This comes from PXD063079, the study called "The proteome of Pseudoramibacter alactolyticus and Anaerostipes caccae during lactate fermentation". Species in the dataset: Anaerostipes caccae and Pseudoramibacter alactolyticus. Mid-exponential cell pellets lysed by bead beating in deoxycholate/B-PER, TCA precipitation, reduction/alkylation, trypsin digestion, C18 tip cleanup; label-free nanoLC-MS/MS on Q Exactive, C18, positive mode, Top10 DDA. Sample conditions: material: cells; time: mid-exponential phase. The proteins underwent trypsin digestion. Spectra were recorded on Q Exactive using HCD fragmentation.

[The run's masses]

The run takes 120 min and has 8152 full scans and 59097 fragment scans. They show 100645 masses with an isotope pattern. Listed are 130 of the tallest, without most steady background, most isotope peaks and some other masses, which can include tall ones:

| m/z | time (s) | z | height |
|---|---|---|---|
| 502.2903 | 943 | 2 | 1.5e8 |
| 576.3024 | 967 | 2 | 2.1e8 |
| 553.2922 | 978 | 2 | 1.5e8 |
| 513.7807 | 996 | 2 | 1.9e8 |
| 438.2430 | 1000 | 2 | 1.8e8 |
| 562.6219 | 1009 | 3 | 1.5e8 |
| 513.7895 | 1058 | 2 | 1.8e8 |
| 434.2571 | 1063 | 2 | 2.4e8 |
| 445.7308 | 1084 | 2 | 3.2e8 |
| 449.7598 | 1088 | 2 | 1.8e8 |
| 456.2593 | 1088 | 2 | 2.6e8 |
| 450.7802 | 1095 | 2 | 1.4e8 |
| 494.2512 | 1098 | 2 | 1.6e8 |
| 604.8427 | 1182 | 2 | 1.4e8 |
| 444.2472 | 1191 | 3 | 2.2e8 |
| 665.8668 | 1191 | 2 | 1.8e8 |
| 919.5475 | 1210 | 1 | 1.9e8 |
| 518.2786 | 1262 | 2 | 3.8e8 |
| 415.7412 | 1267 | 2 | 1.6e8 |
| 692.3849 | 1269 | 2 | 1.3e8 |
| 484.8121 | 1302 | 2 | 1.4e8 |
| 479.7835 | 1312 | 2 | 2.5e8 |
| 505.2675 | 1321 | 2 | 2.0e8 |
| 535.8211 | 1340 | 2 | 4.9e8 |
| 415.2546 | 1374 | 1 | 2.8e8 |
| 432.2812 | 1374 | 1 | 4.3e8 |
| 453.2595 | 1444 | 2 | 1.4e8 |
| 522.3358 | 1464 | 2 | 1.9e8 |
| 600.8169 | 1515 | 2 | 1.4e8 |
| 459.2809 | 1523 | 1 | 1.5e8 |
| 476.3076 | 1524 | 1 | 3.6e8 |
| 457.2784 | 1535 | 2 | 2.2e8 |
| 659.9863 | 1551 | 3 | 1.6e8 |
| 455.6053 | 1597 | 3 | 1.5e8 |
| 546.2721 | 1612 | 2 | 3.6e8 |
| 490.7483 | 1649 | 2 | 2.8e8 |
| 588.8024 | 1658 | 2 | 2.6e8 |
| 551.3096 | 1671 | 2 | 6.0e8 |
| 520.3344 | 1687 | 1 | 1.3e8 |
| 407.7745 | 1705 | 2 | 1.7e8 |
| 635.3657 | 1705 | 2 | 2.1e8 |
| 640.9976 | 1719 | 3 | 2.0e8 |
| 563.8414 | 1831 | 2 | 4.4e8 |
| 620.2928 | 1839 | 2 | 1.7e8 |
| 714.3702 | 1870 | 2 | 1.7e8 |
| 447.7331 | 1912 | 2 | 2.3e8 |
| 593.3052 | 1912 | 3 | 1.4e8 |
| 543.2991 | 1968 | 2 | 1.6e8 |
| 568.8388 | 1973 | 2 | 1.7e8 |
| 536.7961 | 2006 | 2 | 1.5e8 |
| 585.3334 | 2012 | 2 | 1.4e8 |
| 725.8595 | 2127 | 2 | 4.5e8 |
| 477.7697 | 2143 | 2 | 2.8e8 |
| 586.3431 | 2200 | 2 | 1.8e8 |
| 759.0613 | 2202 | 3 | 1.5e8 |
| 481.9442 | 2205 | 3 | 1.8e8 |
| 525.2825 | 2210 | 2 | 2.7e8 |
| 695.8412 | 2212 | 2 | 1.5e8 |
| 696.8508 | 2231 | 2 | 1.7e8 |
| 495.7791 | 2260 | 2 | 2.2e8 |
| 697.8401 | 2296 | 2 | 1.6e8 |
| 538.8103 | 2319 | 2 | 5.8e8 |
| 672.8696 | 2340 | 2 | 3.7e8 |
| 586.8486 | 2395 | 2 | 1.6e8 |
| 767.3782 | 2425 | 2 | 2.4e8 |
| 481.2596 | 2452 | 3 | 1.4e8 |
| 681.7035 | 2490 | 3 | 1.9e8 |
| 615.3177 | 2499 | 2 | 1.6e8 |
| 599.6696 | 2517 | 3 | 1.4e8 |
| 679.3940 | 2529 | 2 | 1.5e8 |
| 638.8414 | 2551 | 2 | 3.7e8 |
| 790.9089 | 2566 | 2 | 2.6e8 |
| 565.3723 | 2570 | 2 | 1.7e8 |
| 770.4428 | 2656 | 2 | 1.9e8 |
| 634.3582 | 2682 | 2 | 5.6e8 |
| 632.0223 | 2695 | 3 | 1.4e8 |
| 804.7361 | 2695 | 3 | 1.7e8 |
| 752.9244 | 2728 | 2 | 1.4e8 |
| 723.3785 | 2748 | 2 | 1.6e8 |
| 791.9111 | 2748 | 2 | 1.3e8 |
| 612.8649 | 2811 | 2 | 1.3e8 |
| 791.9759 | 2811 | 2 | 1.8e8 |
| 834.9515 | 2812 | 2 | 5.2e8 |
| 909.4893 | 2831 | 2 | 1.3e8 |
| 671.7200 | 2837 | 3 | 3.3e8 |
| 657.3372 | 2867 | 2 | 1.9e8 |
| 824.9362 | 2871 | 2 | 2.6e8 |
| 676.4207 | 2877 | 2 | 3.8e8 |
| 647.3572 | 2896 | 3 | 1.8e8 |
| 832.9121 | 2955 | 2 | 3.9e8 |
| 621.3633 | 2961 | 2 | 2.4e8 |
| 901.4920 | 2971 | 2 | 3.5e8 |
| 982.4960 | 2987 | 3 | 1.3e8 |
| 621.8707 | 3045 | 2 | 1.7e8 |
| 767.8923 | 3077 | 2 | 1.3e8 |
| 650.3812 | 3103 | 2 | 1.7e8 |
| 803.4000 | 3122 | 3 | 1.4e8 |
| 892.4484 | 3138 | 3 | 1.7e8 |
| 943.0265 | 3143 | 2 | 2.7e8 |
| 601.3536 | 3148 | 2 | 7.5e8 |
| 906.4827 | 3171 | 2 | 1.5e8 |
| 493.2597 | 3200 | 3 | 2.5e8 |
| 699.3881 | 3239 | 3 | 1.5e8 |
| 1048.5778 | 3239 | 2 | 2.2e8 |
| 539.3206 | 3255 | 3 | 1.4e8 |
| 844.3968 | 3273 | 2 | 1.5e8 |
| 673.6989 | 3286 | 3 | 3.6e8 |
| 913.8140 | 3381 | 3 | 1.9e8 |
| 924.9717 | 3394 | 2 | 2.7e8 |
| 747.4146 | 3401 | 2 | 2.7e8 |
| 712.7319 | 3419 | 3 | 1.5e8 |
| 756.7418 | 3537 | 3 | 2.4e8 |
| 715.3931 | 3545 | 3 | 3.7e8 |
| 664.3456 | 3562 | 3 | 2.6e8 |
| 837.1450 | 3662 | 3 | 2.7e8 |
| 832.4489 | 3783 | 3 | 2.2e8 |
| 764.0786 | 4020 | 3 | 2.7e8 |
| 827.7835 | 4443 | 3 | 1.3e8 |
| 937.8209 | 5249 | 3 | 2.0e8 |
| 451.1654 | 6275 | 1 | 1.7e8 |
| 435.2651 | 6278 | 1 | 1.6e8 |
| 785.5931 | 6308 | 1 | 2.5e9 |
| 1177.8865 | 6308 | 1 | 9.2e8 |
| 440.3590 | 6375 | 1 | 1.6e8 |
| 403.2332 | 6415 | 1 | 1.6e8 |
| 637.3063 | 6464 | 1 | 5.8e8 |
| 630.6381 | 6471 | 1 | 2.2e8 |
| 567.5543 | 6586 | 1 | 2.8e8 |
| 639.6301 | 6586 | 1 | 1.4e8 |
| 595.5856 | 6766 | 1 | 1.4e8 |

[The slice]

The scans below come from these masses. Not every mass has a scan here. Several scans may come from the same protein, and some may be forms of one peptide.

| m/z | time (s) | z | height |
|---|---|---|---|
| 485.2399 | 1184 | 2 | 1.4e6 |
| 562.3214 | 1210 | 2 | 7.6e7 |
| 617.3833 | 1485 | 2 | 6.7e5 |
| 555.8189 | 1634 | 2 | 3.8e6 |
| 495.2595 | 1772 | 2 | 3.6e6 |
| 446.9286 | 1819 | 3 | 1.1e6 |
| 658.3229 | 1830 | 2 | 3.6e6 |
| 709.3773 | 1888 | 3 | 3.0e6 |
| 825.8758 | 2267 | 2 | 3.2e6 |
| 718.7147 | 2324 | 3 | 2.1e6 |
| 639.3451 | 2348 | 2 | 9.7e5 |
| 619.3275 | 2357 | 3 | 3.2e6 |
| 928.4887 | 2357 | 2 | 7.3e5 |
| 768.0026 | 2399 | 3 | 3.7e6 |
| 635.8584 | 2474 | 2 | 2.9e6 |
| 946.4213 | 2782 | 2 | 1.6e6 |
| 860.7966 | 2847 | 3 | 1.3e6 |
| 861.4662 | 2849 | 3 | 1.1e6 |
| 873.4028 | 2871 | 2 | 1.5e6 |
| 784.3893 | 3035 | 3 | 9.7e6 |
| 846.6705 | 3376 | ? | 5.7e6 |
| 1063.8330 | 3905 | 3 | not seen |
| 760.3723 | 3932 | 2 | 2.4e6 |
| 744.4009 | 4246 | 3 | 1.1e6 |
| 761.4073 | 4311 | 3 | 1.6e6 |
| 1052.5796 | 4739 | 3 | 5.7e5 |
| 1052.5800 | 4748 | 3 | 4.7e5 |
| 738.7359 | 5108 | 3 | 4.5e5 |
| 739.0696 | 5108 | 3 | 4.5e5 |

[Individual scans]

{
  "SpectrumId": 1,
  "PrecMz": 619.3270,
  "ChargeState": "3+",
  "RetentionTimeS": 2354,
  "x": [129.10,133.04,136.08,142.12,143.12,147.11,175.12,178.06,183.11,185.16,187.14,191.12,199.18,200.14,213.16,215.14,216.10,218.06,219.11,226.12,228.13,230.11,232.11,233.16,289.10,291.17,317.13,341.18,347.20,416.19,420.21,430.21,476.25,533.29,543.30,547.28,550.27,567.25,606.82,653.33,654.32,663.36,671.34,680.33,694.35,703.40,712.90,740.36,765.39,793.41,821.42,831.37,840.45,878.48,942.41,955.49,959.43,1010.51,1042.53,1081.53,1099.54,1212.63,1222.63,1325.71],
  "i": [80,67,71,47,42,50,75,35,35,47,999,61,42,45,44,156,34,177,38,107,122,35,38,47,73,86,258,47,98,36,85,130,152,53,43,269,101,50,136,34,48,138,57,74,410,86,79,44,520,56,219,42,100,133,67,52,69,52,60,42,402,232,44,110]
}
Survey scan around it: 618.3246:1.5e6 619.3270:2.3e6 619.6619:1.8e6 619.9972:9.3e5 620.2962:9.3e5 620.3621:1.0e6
Assignments: {"147.11": "y(1) +K", "291.17": "y(3) +GS", "420.21": "y(4) +E", "533.29": "y(5) +I", "703.40": "y(7) +GL", "840.45": "y(8) +H", "955.49": "y(9) +D", "1042.53": "y(10) +S", "1099.54": "y(11) +G", "550.27": "y(11)++", "1212.63": "y(12) +L", "606.82": "y(12)++", "1325.71": "y(13) +L", "663.36": "y(13)++", "712.90": "y(14)++ +V", "821.42": "y(16)++ +GC(+57.02)", "215.14": "b(2) +TI", "129.10": "y(1)-H2O", "1081.53": "y(11)-H2O", "653.33": "b(13)-H2O++", "187.14": "a(2)", "185.16": "internal VL-CO", "213.16": "internal VL", "218.06": "internal GC(+57.02)", "317.13": "internal GC(+57.02)V", "430.21": "internal IGC(+57.02)V", "133.04": "C(cam) immonium"}
Shortlist:
1. TIGC(+57.02)VLLGSDHGLIEGSK - high
From: ATP synthase subunit alpha (atpA, B0MJ79, Anaerostipes caccae)

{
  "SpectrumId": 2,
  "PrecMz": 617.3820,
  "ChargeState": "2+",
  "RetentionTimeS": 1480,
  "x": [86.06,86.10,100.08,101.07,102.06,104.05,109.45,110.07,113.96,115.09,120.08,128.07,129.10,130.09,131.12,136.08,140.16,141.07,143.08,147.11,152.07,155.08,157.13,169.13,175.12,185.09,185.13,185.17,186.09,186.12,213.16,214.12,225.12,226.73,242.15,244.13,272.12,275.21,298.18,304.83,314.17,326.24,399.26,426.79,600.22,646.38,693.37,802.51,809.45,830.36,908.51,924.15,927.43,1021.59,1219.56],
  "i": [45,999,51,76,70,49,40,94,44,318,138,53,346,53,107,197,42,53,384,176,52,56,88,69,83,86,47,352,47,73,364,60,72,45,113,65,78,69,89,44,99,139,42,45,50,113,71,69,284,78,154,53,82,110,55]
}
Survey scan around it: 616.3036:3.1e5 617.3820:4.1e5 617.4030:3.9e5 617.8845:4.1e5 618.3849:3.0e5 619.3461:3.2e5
Assignments: {"147.11": "y(1) +K", "275.21": "y(2) +K", "646.38": "y(7)", "809.45": "y(8) +Y", "908.51": "y(9) +V", "1021.59": "y(10) +L", "213.16": "b(2) +VL", "326.24": "b(3) +L", "129.10": "y(1)-H2O", "130.09": "y(1)-NH3", "185.17": "a(2)", "86.10": "L/I immonium", "136.08": "Y immonium"}
Shortlist:
1. VLLVYGGGSIKK - high
From: Alcohol dehydrogenase, iron-dependent (ANACAC_01371, B0MCS9, Anaerostipes caccae)

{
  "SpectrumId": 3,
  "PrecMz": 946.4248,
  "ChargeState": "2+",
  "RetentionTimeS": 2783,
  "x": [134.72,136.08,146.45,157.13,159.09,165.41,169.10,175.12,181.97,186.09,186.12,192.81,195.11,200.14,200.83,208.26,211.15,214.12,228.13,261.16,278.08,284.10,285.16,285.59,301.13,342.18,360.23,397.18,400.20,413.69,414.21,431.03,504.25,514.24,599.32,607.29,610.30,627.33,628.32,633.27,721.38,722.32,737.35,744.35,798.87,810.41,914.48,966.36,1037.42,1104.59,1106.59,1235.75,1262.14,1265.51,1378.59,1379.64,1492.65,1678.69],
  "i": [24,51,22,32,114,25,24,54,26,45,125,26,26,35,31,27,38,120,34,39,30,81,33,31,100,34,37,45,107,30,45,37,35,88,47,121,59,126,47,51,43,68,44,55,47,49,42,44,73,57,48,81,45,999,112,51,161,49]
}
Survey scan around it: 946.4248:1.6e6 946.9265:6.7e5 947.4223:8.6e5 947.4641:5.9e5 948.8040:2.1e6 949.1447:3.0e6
Assignments: {"175.12": "y(1) +R", "607.29": "y(5)", "722.32": "y(6) +D", "1037.42": "y(9) +AED", "1265.51": "y(11) +PM", "633.27": "y(11)++", "1378.59": "y(12) +L", "1492.65": "y(13) +N", "214.12": "b(2) +NV", "400.20": "b(3) +W", "514.24": "b(4) +N", "627.33": "b(5) +L", "610.30": "b(5)-NH3", "186.12": "a(2)", "200.14": "internal NL-CO", "211.15": "internal LP", "228.13": "internal NL", "301.13": "internal WN", "414.21": "internal WNL", "159.09": "W immonium"}
Shortlist:
1. NVWNLPMAEDDMETAR - high
From: Alcohol dehydrogenase, iron-dependent (ANACAC_01371, B0MCS9, Anaerostipes caccae)

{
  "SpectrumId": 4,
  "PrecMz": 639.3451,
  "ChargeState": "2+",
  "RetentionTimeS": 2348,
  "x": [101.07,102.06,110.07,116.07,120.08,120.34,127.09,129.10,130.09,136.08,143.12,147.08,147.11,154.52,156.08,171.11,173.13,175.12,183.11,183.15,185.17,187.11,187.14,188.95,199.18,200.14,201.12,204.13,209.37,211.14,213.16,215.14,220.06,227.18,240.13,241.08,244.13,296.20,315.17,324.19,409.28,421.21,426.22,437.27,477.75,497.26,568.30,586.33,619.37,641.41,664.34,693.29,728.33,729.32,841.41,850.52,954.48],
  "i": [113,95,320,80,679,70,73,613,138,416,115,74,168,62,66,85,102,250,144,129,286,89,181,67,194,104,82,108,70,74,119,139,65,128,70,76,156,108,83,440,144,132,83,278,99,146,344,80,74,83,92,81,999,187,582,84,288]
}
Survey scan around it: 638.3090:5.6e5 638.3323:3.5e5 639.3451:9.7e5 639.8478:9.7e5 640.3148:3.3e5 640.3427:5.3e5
Assignments: {"175.12": "y(1) +R", "426.22": "y(3) +NH", "497.26": "y(4) +A", "568.30": "y(5) +A", "728.33": "y(6) +C(+57.02)", "841.41": "y(7) +L", "421.21": "y(7)++", "477.75": "y(8)++ +L", "324.19": "b(3) +(-17.03)-QVI", "437.27": "b(4) +L", "183.11": "a(2)", "296.20": "a(3)", "409.28": "a(4)", "185.17": "internal VI-CO", "199.18": "internal IL-CO", "213.16": "internal VI", "227.18": "internal IL", "101.07": "Q immonium", "110.07": "H immonium"}
Shortlist:
1. (-17.03)-QVILLC(+57.02)AANHR - high
From: ATP synthase subunit alpha (atpA, B0MJ79, Anaerostipes caccae)

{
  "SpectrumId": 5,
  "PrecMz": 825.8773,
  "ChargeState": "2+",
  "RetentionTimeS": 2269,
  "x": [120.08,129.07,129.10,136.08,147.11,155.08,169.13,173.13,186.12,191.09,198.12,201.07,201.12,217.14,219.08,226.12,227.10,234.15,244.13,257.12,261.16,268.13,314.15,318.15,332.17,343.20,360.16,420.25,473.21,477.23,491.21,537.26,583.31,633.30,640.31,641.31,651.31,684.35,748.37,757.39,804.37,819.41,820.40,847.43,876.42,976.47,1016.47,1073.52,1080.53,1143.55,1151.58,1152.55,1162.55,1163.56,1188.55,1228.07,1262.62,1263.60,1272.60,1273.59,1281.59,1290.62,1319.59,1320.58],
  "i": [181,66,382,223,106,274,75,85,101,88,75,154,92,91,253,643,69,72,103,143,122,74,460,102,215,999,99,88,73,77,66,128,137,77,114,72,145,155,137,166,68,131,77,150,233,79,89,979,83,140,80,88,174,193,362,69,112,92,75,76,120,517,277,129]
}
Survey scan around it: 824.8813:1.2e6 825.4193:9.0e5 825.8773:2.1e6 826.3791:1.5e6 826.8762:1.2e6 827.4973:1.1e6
Assignments: {"147.11": "y(1) +K", "234.15": "y(2) +S", "420.25": "y(4) +SV", "583.31": "y(5) +Y", "684.35": "y(6) +T", "847.43": "y(7) +Y", "976.47": "y(8) +E", "1073.52": "y(9) +P", "537.26": "y(9)++", "1188.55": "y(10) +D", "1319.59": "y(11) +M", "219.08": "b(2) +MS", "332.17": "b(3) +I", "129.10": "y(1)-H2O", "201.07": "b(2)-H2O", "314.15": "b(3)-H2O", "191.09": "a(2)", "360.16": "internal IMD", "491.21": "internal PEYT", "136.08": "Y immonium"}
Shortlist:
1. MSIMDPEYTYSVSK - high
From: Alcohol dehydrogenase, iron-dependent (ANACAC_01371, B0MCS9, Anaerostipes caccae)

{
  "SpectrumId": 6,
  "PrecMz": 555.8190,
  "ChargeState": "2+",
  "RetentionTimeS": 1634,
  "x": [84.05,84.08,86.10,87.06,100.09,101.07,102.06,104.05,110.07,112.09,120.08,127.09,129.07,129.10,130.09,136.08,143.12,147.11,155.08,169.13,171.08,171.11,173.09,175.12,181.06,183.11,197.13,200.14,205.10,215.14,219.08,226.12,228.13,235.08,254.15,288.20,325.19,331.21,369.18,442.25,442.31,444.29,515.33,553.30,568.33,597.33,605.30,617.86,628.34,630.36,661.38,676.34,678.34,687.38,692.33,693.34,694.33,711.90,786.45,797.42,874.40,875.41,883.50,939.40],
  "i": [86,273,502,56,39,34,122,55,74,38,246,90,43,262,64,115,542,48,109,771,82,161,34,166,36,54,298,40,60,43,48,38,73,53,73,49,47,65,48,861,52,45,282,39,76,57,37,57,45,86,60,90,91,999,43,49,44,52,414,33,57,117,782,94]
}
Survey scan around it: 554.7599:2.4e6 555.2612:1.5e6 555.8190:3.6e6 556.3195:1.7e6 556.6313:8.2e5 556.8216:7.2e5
Assignments: {"175.12": "y(1) +R", "331.21": "y(3) +VG", "444.29": "y(4) +L", "515.33": "y(5) +A", "630.36": "y(6) +D", "687.38": "y(7) +G", "786.45": "y(8) +V", "883.50": "y(9) +P", "442.25": "y(9)++", "129.07": "b(2) +AG", "228.13": "b(3) +V", "325.19": "b(4) +P", "101.07": "a(2)", "200.14": "a(3)", "169.13": "internal VP-CO", "197.13": "internal VP", "254.15": "internal GVP", "369.18": "internal PVGD", "553.30": "internal PVGDAL", "86.10": "L/I immonium", "112.09": "R-NH3 immonium"}
Shortlist:
1. AGVPVGDALVGR - high
From: ATP synthase subunit alpha (atpA, B0MJ79, Anaerostipes caccae)

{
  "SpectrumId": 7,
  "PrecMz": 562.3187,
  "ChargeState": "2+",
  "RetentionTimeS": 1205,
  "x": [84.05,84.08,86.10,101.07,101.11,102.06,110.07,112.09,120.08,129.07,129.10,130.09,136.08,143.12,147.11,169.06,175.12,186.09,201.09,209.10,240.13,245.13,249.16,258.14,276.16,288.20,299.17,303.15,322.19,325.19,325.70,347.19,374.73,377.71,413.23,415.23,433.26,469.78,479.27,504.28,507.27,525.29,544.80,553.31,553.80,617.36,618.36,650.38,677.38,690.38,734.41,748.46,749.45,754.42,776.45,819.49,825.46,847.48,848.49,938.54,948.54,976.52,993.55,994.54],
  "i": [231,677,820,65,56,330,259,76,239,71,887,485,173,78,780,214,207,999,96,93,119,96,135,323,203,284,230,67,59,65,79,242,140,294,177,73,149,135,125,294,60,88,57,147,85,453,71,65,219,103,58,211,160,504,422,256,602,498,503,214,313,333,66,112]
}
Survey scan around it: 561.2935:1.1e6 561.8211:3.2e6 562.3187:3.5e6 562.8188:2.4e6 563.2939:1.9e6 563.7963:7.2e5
Assignments: {"175.12": "y(1) +R", "288.20": "y(2) +L", "504.28": "y(4) +SE", "617.36": "y(5) +L", "754.42": "y(6) +H", "377.71": "y(6)++", "825.46": "y(7) +A", "413.23": "y(7)++", "938.54": "y(8) +I", "469.78": "y(8)++", "186.09": "b(2) +GQ", "299.17": "b(3) +I", "507.27": "b(5) +AH", "525.29": "y(9)-NH3++", "169.06": "b(2)-NH3", "245.13": "b(5)-H2O++", "479.27": "a(5)", "553.31": "parent-H2O++", "553.80": "parent-NH3++", "322.19": "internal IAH", "84.05": "E-H2O immonium", "86.10": "L/I immonium", "101.07": "Q immonium", "102.06": "E immonium", "110.07": "H immonium", "112.09": "R-NH3 immonium"}
Shortlist:
1. GQIAHLSELR - high
From: Alcohol dehydrogenase, iron-dependent (ANACAC_01371, B0MCS9, Anaerostipes caccae)
Looks chimeric with: LYRPFVAEK, charge 2, m/z 561.82; its peaks: y(1) 147.11, y(2) 276.16, y(3) 347.19, b(3) 433.26, b(5) 677.38, b(6) 776.45, b(7) 847.48, b(8) 976.52

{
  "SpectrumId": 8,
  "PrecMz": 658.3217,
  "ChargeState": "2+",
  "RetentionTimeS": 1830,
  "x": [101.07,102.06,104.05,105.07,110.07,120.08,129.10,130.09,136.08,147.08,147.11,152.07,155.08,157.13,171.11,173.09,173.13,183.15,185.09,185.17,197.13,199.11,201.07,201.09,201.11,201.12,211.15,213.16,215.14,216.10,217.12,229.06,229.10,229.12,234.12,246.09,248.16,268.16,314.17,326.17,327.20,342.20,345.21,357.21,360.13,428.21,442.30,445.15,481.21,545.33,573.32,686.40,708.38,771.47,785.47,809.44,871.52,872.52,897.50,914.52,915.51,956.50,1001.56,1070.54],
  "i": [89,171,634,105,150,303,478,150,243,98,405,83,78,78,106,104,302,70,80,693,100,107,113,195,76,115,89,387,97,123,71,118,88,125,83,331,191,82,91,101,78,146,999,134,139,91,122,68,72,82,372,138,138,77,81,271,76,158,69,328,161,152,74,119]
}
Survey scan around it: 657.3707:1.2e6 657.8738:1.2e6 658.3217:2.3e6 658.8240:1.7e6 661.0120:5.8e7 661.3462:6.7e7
Assignments: {"147.11": "y(1) +K", "248.16": "y(2) +T", "345.21": "y(3) +P", "545.33": "y(5) +SI", "708.38": "y(6) +Y", "809.44": "y(7) +T", "956.50": "y(8) +F", "1070.54": "y(9) +N", "246.09": "b(2) +MN", "360.13": "b(3) +N", "129.10": "y(1)-H2O", "130.09": "y(1)-NH3", "327.20": "y(3)-H2O", "229.06": "b(2)-NH3", "104.05": "M immonium", "120.08": "F immonium", "136.08": "Y immonium"}
Shortlist:
1. MNNFTYSIPTK - high
From: Alcohol dehydrogenase, iron-dependent (ANACAC_01371, B0MCS9, Anaerostipes caccae)

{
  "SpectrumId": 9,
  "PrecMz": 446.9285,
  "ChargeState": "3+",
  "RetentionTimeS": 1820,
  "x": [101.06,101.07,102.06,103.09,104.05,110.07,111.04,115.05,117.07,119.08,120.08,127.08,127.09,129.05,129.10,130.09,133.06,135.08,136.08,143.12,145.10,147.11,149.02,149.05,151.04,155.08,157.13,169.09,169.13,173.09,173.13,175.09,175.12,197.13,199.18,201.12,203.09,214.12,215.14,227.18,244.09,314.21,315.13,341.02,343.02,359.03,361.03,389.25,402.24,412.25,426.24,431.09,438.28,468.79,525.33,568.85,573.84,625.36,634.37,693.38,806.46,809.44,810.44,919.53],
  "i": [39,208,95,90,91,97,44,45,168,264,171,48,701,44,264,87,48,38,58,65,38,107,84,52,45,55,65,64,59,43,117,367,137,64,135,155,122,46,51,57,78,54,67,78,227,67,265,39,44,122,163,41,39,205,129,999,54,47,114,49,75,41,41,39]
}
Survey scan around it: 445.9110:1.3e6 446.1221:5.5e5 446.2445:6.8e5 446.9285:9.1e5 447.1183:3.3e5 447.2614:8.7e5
Assignments: {"175.12": "y(1) +R", "426.24": "y(4) +PPG", "412.25": "y(7)++ +LQR", "468.79": "y(8)++ +L", "525.33": "y(9)++ +L", "568.85": "y(10)++ +S", "634.37": "y(11)++ +M", "203.09": "b(2) +AM", "693.38": "y(6)-NH3", "806.46": "y(7)-NH3", "625.36": "y(11)-H2O++", "175.09": "a(2)", "314.21": "internal SLL", "101.07": "Q immonium", "104.05": "M immonium"}
Shortlist:
1. AMSLLLQRPPGR - high
From: ATP synthase subunit alpha (atpA, B0MJ79, Anaerostipes caccae)

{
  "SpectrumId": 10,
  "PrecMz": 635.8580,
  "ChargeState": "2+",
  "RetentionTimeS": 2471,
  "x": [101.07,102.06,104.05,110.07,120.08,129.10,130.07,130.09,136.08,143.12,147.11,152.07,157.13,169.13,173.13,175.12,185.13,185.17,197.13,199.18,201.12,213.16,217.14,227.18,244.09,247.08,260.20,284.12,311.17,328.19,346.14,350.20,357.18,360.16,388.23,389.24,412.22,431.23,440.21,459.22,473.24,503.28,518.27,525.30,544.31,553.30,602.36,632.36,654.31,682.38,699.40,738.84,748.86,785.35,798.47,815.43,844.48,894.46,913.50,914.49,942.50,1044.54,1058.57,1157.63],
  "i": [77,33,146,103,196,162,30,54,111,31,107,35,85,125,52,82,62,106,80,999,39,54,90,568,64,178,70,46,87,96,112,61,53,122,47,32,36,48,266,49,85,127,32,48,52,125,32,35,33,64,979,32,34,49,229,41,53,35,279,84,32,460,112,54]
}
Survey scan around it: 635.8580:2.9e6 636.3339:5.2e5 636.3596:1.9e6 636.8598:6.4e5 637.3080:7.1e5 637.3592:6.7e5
Assignments: {"147.11": "y(1) +K", "260.20": "y(2) +I", "389.24": "y(3) +E", "503.28": "y(4) +N", "602.36": "y(5) +V", "699.40": "y(6) +P", "350.20": "y(6)++", "798.47": "y(7) +V", "913.50": "y(8) +D", "1044.54": "y(9) +M", "1157.63": "y(10) +L", "227.18": "b(2) +LL", "473.24": "b(4) +MD", "129.10": "y(1)-H2O", "130.09": "y(1)-NH3", "682.38": "y(6)-NH3", "199.18": "a(2)", "169.13": "internal VP-CO", "197.13": "internal VP", "244.09": "internal NE", "247.08": "internal MD", "311.17": "internal PVN", "346.14": "internal MDV", "357.18": "internal NEI", "360.16": "internal LMD", "440.21": "internal PVNE", "459.22": "internal LMDV", "553.30": "internal PVNEI", "102.06": "E immonium", "104.05": "M immonium"}
Shortlist:
1. LLMDVPVNEIK - high
From: ATP synthase subunit alpha (atpA, B0MJ79, Anaerostipes caccae)

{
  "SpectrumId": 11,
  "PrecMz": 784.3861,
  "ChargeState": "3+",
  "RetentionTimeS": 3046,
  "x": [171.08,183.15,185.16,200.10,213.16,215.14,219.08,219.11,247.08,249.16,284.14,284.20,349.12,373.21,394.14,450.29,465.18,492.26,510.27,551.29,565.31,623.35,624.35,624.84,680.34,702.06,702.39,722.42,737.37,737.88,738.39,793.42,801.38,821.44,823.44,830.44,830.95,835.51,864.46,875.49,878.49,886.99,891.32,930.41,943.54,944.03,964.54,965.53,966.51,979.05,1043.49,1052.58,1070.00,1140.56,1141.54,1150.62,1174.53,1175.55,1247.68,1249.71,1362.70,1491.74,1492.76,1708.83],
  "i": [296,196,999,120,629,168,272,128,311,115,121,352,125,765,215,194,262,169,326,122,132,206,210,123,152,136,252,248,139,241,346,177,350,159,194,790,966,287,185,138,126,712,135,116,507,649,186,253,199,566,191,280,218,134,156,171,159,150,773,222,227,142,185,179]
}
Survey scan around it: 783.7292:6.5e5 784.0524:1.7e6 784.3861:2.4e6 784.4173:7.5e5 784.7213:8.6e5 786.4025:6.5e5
Assignments: {"373.21": "y(3) +PEK", "510.27": "y(4) +H", "623.35": "y(5) +L", "722.42": "y(6) +V", "835.51": "y(7) +L", "964.54": "y(8) +E", "1150.62": "y(9) +W", "1247.68": "y(10) +P", "624.35": "y(10)++", "1362.70": "y(11) +D", "1491.74": "y(12) +E", "213.16": "b(2) +VI", "284.20": "b(3) +A", "492.26": "y(4)-H2O", "737.37": "y(12)-H2O++", "185.16": "a(2)", "200.10": "internal AAG"}
Shortlist:
1. VIAAGAC(+57.02)SEEDPWELVLHPEK at M+1 - high
From: Alcohol dehydrogenase, iron-dependent (ANACAC_01371, B0MCS9, Anaerostipes caccae)

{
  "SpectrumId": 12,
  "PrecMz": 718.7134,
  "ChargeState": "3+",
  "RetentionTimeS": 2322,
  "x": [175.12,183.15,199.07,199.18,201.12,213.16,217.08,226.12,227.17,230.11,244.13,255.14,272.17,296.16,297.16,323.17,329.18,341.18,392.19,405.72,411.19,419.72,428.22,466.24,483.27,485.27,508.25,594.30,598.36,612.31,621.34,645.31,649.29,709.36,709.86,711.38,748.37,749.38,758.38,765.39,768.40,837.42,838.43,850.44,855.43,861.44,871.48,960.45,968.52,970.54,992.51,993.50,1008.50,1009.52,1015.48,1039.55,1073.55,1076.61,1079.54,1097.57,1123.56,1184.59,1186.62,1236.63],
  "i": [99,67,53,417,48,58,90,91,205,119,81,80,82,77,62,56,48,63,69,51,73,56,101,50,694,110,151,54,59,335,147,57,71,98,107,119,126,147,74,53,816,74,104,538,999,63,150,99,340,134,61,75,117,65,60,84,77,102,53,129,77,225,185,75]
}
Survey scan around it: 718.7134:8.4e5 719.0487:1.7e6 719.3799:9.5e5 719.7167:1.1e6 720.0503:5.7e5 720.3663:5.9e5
Assignments: {"175.12": "y(1) +R", "272.17": "y(2) +P", "483.27": "y(4) +PN", "612.31": "y(5) +E", "711.38": "y(6) +V", "768.40": "y(7) +G", "855.43": "y(8) +S", "428.22": "y(8)++", "968.52": "y(9) +L", "1097.57": "y(10) +E", "1184.59": "y(11) +S", "227.17": "b(2) +IL", "598.36": "b(6)", "871.48": "b(8) +LC(+57.02)", "970.54": "b(9) +V", "1186.62": "b(11) +SE", "255.14": "y(2)-NH3", "466.24": "y(4)-NH3", "594.30": "y(5)-H2O", "837.42": "y(8)-H2O", "1079.54": "y(10)-H2O", "1039.55": "b(10)-H2O", "199.18": "a(2)", "199.07": "internal SE-H2O", "201.12": "internal LS", "217.08": "internal SE", "244.13": "internal KD"}
Shortlist:
1. ILKDAGLC(+57.02)VSELSGVEPNPR - high
From: Alcohol dehydrogenase, iron-dependent (ANACAC_01371, B0MCS9, Anaerostipes caccae)

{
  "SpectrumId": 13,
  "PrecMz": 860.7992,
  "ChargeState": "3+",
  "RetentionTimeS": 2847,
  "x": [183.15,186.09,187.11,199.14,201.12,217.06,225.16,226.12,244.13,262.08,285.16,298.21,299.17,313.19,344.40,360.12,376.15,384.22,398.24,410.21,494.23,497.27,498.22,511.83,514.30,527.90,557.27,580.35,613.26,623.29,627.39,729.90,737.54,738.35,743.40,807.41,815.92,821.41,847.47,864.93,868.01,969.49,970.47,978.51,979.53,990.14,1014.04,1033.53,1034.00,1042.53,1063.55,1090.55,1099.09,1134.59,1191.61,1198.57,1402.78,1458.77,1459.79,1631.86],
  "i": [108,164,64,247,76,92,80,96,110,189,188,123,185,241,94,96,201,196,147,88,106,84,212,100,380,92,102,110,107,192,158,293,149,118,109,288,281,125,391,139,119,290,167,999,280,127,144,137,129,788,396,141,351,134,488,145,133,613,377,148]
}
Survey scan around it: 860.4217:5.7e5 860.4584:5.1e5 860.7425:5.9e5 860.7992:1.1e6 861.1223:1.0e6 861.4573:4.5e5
Assignments: {"514.30": "y(4)", "627.39": "y(5) +L", "847.47": "y(7) +GY", "1063.55": "y(9) +TD", "1458.77": "y(13)", "729.90": "y(13)++", "815.92": "y(15)++ +GN(+0.98)", "978.51": "y(18)++ +PID", "1014.04": "y(19)++ +A", "1042.53": "y(20)++ +G", "1099.09": "y(21)++ +L", "1134.59": "y(22)++ +A", "1191.61": "y(23)++ +N", "199.14": "b(2) +VV", "313.19": "b(3) +N", "384.22": "b(4) +A", "497.27": "y(4)-NH3", "807.41": "y(15)-NH3++", "864.93": "y(16)-NH3++", "969.49": "y(18)-H2O++", "1033.53": "y(20)-H2O++", "1034.00": "y(20)-NH3++", "1090.55": "y(21)-NH3++", "186.09": "internal NA", "226.12": "internal GAP", "285.16": "internal VNA", "299.17": "internal NAL", "398.24": "internal VNAL", "498.22": "internal PIDGN(+0.98)"}
Shortlist:
1. VVNALGAPIDGN(+0.98)GPIKTDGYLPIER - fairly high
From: ATP synthase subunit alpha (atpA, B0MJ79, Anaerostipes caccae)

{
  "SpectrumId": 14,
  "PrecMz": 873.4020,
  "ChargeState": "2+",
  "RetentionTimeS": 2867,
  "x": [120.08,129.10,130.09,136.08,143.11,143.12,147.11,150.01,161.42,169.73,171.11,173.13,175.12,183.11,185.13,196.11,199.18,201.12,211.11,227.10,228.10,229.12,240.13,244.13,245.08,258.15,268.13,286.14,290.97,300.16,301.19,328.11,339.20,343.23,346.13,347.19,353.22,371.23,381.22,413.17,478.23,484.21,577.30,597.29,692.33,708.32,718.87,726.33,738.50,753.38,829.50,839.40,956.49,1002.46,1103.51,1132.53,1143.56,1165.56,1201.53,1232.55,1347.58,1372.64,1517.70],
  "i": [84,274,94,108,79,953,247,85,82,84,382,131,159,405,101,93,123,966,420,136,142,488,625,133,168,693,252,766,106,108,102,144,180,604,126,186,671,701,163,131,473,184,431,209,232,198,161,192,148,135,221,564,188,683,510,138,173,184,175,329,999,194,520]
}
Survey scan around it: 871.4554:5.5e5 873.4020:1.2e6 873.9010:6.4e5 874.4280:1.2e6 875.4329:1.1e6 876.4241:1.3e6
Assignments: {"147.11": "y(1) +K", "347.19": "y(3) +AE", "478.23": "y(4) +M", "577.30": "y(5) +V", "692.33": "y(6) +D", "839.40": "y(7) +F", "1002.46": "y(8) +Y", "1103.51": "y(9) +T", "1232.55": "y(10) +E", "1347.58": "y(11) +D", "1517.70": "y(13) +GI", "229.12": "b(2) +EV", "286.14": "b(3) +G", "129.10": "y(1)-H2O", "130.09": "y(1)-NH3", "211.11": "b(2)-H2O", "268.13": "b(3)-H2O", "381.22": "b(4)-H2O", "726.33": "b(7)-H2O", "201.12": "a(2)", "258.15": "a(3)", "143.12": "internal GI-CO", "171.11": "internal GI", "245.08": "internal DE", "328.11": "internal DET-H2O", "346.13": "internal DET", "120.08": "F immonium", "136.08": "Y immonium"}
Shortlist:
1. EVGIDETYFDVMAEK - high
From: Alcohol dehydrogenase, iron-dependent (ANACAC_01371, B0MCS9, Anaerostipes caccae)

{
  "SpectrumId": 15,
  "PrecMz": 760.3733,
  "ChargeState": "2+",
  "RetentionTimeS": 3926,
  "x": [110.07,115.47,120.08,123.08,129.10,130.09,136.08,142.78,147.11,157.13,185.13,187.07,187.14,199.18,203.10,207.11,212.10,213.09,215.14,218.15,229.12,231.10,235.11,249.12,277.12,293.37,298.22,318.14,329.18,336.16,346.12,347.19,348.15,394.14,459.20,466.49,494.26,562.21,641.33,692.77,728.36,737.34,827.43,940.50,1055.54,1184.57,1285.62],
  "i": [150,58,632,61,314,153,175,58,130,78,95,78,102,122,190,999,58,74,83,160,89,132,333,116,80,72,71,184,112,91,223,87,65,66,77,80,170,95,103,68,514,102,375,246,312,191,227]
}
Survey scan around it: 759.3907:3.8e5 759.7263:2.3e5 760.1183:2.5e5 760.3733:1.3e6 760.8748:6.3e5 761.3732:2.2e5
Assignments: {"147.11": "y(1) +K", "218.15": "y(2) +A", "347.19": "y(3) +E", "494.26": "y(4) +F", "641.33": "y(5) +F", "728.36": "y(6) +S", "827.43": "y(7) +V", "940.50": "y(8) +L", "1055.54": "y(9) +D", "1184.57": "y(10) +E", "1285.62": "y(11) +T", "235.11": "b(2) +SF", "336.16": "b(3) +T", "129.10": "y(1)-H2O", "130.09": "y(1)-NH3", "329.18": "y(3)-H2O", "318.14": "b(3)-H2O", "562.21": "b(5)-H2O", "207.11": "a(2)", "203.10": "internal TE-CO", "213.09": "internal TE-H2O", "229.12": "internal DL", "231.10": "internal TE", "249.12": "internal FT", "277.12": "internal FE", "346.12": "internal TED", "348.15": "internal FEA", "459.20": "internal TEDL", "120.08": "F immonium"}
Shortlist:
1. SFTEDLVSFFEAK - high
From: ATP synthase subunit alpha (atpA, B0MJ79, Anaerostipes caccae)

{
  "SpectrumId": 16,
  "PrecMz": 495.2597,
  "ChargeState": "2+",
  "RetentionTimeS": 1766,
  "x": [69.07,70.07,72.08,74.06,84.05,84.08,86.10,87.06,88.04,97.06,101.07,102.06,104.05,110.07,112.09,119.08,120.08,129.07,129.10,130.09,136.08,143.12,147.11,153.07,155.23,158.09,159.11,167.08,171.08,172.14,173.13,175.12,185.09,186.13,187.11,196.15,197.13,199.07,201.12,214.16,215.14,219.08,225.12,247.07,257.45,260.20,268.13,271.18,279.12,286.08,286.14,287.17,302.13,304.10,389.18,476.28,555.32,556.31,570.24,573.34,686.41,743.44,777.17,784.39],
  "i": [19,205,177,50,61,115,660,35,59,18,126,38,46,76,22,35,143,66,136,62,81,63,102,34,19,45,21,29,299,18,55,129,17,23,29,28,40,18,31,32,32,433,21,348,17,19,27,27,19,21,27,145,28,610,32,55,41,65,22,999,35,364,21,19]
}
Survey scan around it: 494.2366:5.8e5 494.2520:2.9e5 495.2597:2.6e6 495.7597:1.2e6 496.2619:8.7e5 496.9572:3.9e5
Assignments: {"175.12": "y(1) +R", "476.28": "y(4) +STL", "573.34": "y(5) +P", "287.17": "y(5)++", "743.44": "y(7) +GL", "247.07": "b(2) +DM", "304.10": "b(3) +G", "158.09": "y(1)-NH3", "271.18": "y(2)-NH3", "555.32": "y(5)-H2O", "556.31": "y(5)-NH3", "286.08": "b(3)-H2O", "88.04": "a(1)", "219.08": "a(2)", "167.08": "internal PS-H2O", "185.09": "internal PS", "197.13": "internal TL-H2O", "215.14": "internal TL", "268.13": "internal PST-H2O", "286.14": "internal PST", "70.07": "P immonium", "74.06": "T immonium", "86.10": "L/I immonium", "104.05": "M immonium", "112.09": "R-NH3 immonium"}
Shortlist:
1. DMGLPSTLR - high
From: Alcohol dehydrogenase, iron-dependent (ANACAC_01371, B0MCS9, Anaerostipes caccae)

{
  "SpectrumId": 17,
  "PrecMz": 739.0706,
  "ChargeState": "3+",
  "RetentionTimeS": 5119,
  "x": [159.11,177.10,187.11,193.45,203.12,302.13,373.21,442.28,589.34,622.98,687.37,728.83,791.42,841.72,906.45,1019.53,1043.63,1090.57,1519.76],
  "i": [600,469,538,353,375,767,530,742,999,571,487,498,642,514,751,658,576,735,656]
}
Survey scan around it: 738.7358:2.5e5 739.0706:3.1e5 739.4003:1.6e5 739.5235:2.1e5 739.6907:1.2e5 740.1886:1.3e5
Assignments: {"442.28": "y(4)", "589.34": "y(5) +F", "791.42": "y(7) +AM", "906.45": "y(8) +D", "1019.53": "y(9) +I", "1090.57": "y(10) +A", "187.11": "b(2) +SV", "302.13": "b(3) +D", "159.11": "a(2)"}
Shortlist:
1. SVDVPLETGILAIDAMFPIGR at M+1 - fairly high
From: ATP synthase subunit alpha (atpA, B0MJ79, Anaerostipes caccae)

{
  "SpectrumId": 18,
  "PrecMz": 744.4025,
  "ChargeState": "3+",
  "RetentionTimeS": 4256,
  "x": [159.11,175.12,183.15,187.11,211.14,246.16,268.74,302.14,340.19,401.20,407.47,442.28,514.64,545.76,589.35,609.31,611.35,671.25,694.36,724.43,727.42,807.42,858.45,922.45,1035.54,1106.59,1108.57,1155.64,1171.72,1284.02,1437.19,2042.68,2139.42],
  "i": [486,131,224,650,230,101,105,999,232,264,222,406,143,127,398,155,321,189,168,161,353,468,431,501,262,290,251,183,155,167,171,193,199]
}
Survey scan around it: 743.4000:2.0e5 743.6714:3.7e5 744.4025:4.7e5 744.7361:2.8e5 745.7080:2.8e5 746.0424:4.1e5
Assignments: {"175.12": "y(1) +R", "442.28": "y(4) +PIG", "589.35": "y(5) +F", "807.42": "y(7) +AM(+15.99)", "922.45": "y(8) +D", "1035.54": "y(9) +I", "187.11": "b(2) +SV", "302.14": "b(3) +D", "401.20": "b(4) +V", "611.35": "b(6) +PL", "858.45": "y(16)-NH3++", "159.11": "a(2)", "183.15": "internal PL-CO", "211.14": "internal PL", "340.19": "internal PLE"}
Shortlist:
1. SVDVPLETGILAIDAM(+15.99)FPIGR at M+1 - high
From: ATP synthase subunit alpha (atpA, B0MJ79, Anaerostipes caccae)

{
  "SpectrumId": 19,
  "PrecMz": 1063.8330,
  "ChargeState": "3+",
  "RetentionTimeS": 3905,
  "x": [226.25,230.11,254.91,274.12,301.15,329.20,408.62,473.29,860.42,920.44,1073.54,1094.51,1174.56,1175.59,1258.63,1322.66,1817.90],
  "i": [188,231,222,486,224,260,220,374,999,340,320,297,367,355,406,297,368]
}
Assignments: {"473.29": "y(4)", "860.42": "y(8)", "1073.54": "y(10) +NV", "230.11": "b(2) +QT", "301.15": "b(3) +A"}
Shortlist:
1. QTAAGTADM(+15.99)ISHIFENYFTNVSNADVQAR at M+2 - low
2. QTAAGTADM(+15.99)ISHIFEN(+0.98)YFTNVSNADVQAR at M+1 - very low
3. QTAAGTADMISH(+15.99)IFENYFTNVSNADVQAR at M+2 - very low
From: Alcohol dehydrogenase, iron-dependent (ANACAC_01371, B0MCS9, Anaerostipes caccae), if the peptide is right

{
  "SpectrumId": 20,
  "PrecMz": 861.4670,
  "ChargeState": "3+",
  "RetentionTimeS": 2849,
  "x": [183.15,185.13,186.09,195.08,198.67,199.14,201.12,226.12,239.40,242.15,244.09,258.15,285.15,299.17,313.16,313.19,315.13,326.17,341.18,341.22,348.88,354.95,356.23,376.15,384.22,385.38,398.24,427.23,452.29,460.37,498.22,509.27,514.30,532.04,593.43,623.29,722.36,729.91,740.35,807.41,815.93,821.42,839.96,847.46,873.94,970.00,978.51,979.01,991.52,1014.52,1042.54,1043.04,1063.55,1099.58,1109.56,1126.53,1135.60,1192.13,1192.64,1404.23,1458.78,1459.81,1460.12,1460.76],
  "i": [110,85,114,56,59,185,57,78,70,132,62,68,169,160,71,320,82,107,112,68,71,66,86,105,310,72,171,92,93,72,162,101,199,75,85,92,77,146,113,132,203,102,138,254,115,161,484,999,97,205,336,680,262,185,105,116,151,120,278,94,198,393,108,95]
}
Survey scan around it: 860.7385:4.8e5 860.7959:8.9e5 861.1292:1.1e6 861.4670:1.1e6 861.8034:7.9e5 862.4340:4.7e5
Assignments: {"514.30": "y(4)", "847.46": "y(7) +GYL", "1063.55": "y(9) +TD", "1458.78": "y(13)", "729.91": "y(13)++", "815.93": "y(15)++ +GN(+0.98)", "978.51": "y(18)++ +PID", "1042.54": "y(20)++ +GA", "199.14": "b(2) +VV", "313.19": "b(3) +N", "384.22": "b(4) +A", "807.41": "y(15)-NH3++", "970.00": "y(18)-NH3++", "356.23": "a(4)", "226.12": "internal GAP", "242.15": "internal ALG", "285.15": "internal VNA", "299.17": "internal NAL", "326.17": "internal PID", "398.24": "internal VNAL", "498.22": "internal PIDGN(+0.98)", "979.01": "y(18)++ isotope", "1043.04": "y(20)++ isotope"}
Shortlist:
1. VVNALGAPIDGN(+0.98)GPIKTDGYLPIER at M+2 - fairly high
From: ATP synthase subunit alpha (atpA, B0MJ79, Anaerostipes caccae)

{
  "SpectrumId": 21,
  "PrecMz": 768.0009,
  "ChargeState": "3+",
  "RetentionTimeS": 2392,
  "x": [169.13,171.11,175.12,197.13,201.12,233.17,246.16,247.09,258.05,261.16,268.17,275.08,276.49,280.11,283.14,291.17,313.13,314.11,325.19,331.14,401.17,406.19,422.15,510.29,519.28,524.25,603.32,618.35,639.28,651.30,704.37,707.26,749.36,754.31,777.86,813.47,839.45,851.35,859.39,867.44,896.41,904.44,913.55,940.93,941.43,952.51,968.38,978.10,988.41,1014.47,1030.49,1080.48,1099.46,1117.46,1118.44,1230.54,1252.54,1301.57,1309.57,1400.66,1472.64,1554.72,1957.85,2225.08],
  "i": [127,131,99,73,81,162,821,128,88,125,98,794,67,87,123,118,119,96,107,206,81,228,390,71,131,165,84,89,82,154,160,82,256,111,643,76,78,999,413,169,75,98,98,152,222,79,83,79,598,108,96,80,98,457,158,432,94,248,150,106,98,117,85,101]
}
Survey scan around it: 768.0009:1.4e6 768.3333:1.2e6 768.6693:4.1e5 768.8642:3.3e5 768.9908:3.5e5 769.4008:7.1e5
Assignments: {"175.12": "y(1) +R", "246.16": "y(2) +A", "524.25": "y(4) +YD", "639.28": "y(5) +D", "754.31": "y(6) +D", "851.35": "y(7) +P", "988.41": "y(8) +H", "1117.46": "y(9) +E", "1230.54": "y(10) +L", "1301.57": "y(11) +A", "651.30": "y(11)++", "1400.66": "y(12) +V", "749.36": "y(13)++ +P", "1554.72": "y(14) +G", "777.86": "y(14)++", "859.39": "y(15)++ +Y", "940.93": "y(16)++ +Y", "1014.47": "y(17)++ +F", "275.08": "b(2) +NC(+57.02)", "422.15": "b(3) +F", "1099.46": "y(9)-H2O", "258.05": "b(2)-NH3", "247.09": "a(2)", "169.13": "internal PV-CO", "171.11": "internal VA", "197.13": "internal PV", "268.17": "internal PVA", "325.19": "internal GPVA", "510.29": "internal PVALE", "941.43": "y(16)++ isotope"}
Shortlist:
1. NC(+57.02)FYYGPVALEHPDDYDAR - high
From: Alcohol dehydrogenase, iron-dependent (ANACAC_01371, B0MCS9, Anaerostipes caccae)

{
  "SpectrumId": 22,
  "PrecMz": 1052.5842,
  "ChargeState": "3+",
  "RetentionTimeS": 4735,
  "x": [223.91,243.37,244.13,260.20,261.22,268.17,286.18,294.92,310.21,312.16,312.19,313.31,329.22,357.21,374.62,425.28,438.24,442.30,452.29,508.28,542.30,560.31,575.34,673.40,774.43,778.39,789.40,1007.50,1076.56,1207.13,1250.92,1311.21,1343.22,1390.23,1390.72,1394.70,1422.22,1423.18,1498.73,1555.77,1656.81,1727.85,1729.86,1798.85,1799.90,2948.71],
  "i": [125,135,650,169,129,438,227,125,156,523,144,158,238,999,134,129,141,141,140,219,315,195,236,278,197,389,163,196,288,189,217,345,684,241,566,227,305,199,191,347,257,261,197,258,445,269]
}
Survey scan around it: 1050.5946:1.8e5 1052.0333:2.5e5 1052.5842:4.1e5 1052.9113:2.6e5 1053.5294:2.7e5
Assignments: {"260.20": "y(2) +LK", "575.34": "y(5) +ISD", "1498.73": "y(13)", "1555.77": "y(14) +G", "778.39": "y(14)++", "1656.81": "y(15) +T", "1727.85": "y(16) +A", "1798.85": "y(17) +A", "1343.22": "y(25)++", "286.18": "b(3) +ITA", "357.21": "b(4) +A", "1390.72": "b(27)++", "438.24": "y(8)-NH3++", "1394.70": "y(12)-NH3", "1311.21": "y(25)-CH4SO++", "268.17": "b(3)-H2O", "452.29": "b(5)-H2O", "329.22": "a(4)", "244.13": "internal DK"}
Shortlist:
1. ITAALPIYSVLTLAATGSEM(+15.99)DKFAVISDLK at M+1 - fairly high
From: Alcohol dehydrogenase, iron-dependent (ANACAC_01371, B0MCS9, Anaerostipes caccae)

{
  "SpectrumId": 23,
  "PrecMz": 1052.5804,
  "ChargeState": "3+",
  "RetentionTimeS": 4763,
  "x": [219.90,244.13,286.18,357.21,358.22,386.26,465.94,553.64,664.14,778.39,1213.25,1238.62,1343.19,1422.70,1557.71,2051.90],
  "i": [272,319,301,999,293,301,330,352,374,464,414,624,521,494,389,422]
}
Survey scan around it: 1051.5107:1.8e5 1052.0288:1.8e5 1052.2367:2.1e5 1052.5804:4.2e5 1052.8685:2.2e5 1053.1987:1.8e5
Assignments: {"778.39": "y(14)++", "1343.19": "y(25)++", "286.18": "b(3) +ITA", "357.21": "b(4) +A", "244.13": "internal TAA"}
Shortlist:
1. ITAALPIYSVLTLAATGSEM(+15.99)DKFAVISDLK at M+1 - low
From: Alcohol dehydrogenase, iron-dependent (ANACAC_01371, B0MCS9, Anaerostipes caccae), if the peptide is right

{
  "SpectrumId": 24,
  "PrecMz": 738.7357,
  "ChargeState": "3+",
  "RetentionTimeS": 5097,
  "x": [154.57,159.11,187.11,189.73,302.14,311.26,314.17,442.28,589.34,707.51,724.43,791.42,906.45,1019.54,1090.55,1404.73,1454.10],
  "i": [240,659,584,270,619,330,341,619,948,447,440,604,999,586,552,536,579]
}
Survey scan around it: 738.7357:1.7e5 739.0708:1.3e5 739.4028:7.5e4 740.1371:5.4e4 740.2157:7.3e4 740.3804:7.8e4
Assignments: {"442.28": "y(4)", "589.34": "y(5) +F", "791.42": "y(7) +AM", "906.45": "y(8) +D", "1019.54": "y(9) +I", "1090.55": "y(10) +A", "187.11": "b(2) +SV", "302.14": "b(3) +D", "159.11": "a(2)", "314.17": "internal VDV"}
Shortlist:
1. SVDVPLETGILAIDAMFPIGR - fairly high
From: ATP synthase subunit alpha (atpA, B0MJ79, Anaerostipes caccae)

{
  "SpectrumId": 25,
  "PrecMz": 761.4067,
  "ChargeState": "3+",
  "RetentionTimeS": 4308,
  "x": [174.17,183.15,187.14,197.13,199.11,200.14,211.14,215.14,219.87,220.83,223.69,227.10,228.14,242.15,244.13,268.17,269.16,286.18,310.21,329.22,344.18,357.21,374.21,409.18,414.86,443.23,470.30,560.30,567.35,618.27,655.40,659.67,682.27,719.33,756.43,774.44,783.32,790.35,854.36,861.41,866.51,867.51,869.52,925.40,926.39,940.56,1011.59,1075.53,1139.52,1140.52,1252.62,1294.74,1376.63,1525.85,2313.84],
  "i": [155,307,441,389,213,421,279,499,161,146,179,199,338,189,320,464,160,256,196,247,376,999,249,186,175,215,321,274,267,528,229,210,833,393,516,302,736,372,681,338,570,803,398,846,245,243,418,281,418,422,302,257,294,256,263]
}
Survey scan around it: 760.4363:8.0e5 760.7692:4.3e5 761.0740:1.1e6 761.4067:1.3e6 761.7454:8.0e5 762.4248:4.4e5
Assignments: {"409.18": "y(3) +M(+15.99)DK", "682.27": "y(6) +GSE", "783.32": "y(7) +T", "854.36": "y(8) +A", "925.40": "y(9) +A", "1139.52": "y(11) +TL", "1252.62": "y(12) +L", "215.14": "b(2) +IT", "286.18": "b(3) +A", "357.21": "b(4) +A", "470.30": "b(5) +L", "567.35": "b(6) +P", "244.13": "y(2)-H2O", "618.27": "y(6)-CH4SO", "719.33": "y(7)-CH4SO", "1075.53": "y(11)-CH4SO", "197.13": "b(2)-H2O", "268.17": "b(3)-H2O", "1011.59": "b(10)-H2O", "187.14": "a(2)", "329.22": "a(4)", "183.15": "internal LP-CO", "211.14": "internal LP", "374.21": "internal PIY", "560.30": "internal PIYSV", "1140.52": "y(11) isotope"}
Shortlist:
1. ITAALPIYSVLTLAATGSEM(+15.99)DK at M+1 - high
From: Alcohol dehydrogenase, iron-dependent (ANACAC_01371, B0MCS9, Anaerostipes caccae)

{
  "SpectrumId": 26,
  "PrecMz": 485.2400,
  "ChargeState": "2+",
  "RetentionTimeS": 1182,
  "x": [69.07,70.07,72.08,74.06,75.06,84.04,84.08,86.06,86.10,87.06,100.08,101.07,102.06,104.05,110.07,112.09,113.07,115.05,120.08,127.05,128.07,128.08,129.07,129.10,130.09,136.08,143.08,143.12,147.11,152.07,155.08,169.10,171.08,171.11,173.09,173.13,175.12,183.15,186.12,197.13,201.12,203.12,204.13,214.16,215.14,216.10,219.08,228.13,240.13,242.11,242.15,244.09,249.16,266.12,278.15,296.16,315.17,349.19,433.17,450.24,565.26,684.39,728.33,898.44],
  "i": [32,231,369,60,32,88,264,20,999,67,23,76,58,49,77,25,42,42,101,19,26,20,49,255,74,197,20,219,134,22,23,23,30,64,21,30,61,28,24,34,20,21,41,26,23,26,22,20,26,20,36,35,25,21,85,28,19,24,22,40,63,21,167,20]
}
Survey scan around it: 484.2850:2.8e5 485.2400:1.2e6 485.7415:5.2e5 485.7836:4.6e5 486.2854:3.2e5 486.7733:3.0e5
Assignments: {"147.11": "y(1) +K", "278.15": "y(2) +M", "349.19": "y(3) +A", "450.24": "y(4) +T", "565.26": "y(5) +D", "728.33": "y(6) +Y", "898.44": "y(8) +GI", "129.07": "b(2) +AG", "242.15": "b(3) +I", "129.10": "y(1)-H2O", "130.09": "y(1)-NH3", "101.07": "a(2)", "214.16": "a(3)", "143.12": "internal GI-CO", "171.11": "internal GI", "74.06": "T immonium", "84.08": "K-NH3 immonium", "86.10": "L/I immonium", "104.05": "M immonium", "136.08": "Y immonium"}
Shortlist:
1. AGIYDTAMK - high
From: Alcohol dehydrogenase, iron-dependent (ANACAC_01371, B0MCS9, Anaerostipes caccae)

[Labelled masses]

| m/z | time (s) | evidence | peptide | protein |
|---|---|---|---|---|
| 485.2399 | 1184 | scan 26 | AGIYDTAMK | Alcohol dehydrogenase, iron-dependent (B0MCS9) |
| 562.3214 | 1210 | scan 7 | GQIAHLSELR | Alcohol dehydrogenase, iron-dependent (B0MCS9) |
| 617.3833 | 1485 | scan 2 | VLLVYGGGSIKK | Alcohol dehydrogenase, iron-dependent (B0MCS9) |
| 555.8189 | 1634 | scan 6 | AGVPVGDALVGR | atpA |
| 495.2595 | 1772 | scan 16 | DMGLPSTLR | Alcohol dehydrogenase, iron-dependent (B0MCS9) |
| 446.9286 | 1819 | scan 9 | AMSLLLQRPPGR | atpA |
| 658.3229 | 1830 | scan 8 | MNNFTYSIPTK | Alcohol dehydrogenase, iron-dependent (B0MCS9) |
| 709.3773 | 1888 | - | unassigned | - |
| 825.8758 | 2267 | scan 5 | MSIMDPEYTYSVSK | Alcohol dehydrogenase, iron-dependent (B0MCS9) |
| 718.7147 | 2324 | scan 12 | ILKDAGLC(+57.02)VSELSGVEPNPR | Alcohol dehydrogenase, iron-dependent (B0MCS9) |
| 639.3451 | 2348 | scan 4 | (-17.03)-QVILLC(+57.02)AANHR | atpA |
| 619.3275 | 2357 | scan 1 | TIGC(+57.02)VLLGSDHGLIEGSK | atpA |
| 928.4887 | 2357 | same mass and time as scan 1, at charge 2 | TIGC(+57.02)VLLGSDHGLIEGSK | atpA |
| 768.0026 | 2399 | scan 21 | NC(+57.02)FYYGPVALEHPDDYDAR | Alcohol dehydrogenase, iron-dependent (B0MCS9) |
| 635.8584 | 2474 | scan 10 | LLMDVPVNEIK | atpA |
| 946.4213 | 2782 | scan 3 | NVWNLPMAEDDMETAR | Alcohol dehydrogenase, iron-dependent (B0MCS9) |
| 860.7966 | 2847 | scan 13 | VVNALGAPIDGN(+0.98)GPIKTDGYLPIER | atpA |
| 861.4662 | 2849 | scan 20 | VVNALGAPIDGN(+0.98)GPIKTDGYLPIER at M+2 | atpA |
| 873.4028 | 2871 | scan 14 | EVGIDETYFDVMAEK | Alcohol dehydrogenase, iron-dependent (B0MCS9) |
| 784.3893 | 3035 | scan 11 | VIAAGAC(+57.02)SEEDPWELVLHPEK at M+1 | Alcohol dehydrogenase, iron-dependent (B0MCS9) |
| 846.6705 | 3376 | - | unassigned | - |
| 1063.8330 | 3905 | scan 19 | QTAAGTADM(+15.99)ISHIFENYFTNVSNADVQAR at M+2 (only a guess) | Alcohol dehydrogenase, iron-dependent (B0MCS9), if the peptide is right |
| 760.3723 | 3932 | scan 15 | SFTEDLVSFFEAK | atpA |
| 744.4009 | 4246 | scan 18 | SVDVPLETGILAIDAM(+15.99)FPIGR at M+1 | atpA |
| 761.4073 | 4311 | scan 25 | ITAALPIYSVLTLAATGSEM(+15.99)DK at M+1 | Alcohol dehydrogenase, iron-dependent (B0MCS9) |
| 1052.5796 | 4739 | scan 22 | ITAALPIYSVLTLAATGSEM(+15.99)DKFAVISDLK at M+1 | Alcohol dehydrogenase, iron-dependent (B0MCS9) |
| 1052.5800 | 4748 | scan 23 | ITAALPIYSVLTLAATGSEM(+15.99)DKFAVISDLK at M+1 (uncertain) | Alcohol dehydrogenase, iron-dependent (B0MCS9), if the peptide is right |
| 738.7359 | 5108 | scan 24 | SVDVPLETGILAIDAMFPIGR | atpA |
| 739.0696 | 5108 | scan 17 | SVDVPLETGILAIDAMFPIGR at M+1 | atpA |

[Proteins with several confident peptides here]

- Scans 1, 4, 6, 9, 10, 13, 15, 17, 18, 20 and 24: 8 peptides of ATP synthase subunit alpha (atpA, B0MJ79, Anaerostipes caccae). These scans cover residues 74-91, 99-135, 145-165, 276-287 and 437-471 of its 502 residues.
- Scans 2, 3, 5, 7, 8, 11, 12, 14, 16, 21, 22, 25 and 26: 13 peptides of Alcohol dehydrogenase, iron-dependent (ANACAC_01371, B0MCS9, Anaerostipes caccae). These scans cover residues 1-11, 17-26, 32-72, 105-155, 171-184, 222-240, 310-325 and 337-360 of its 385 residues. Scans 19 and 23 may belong here too.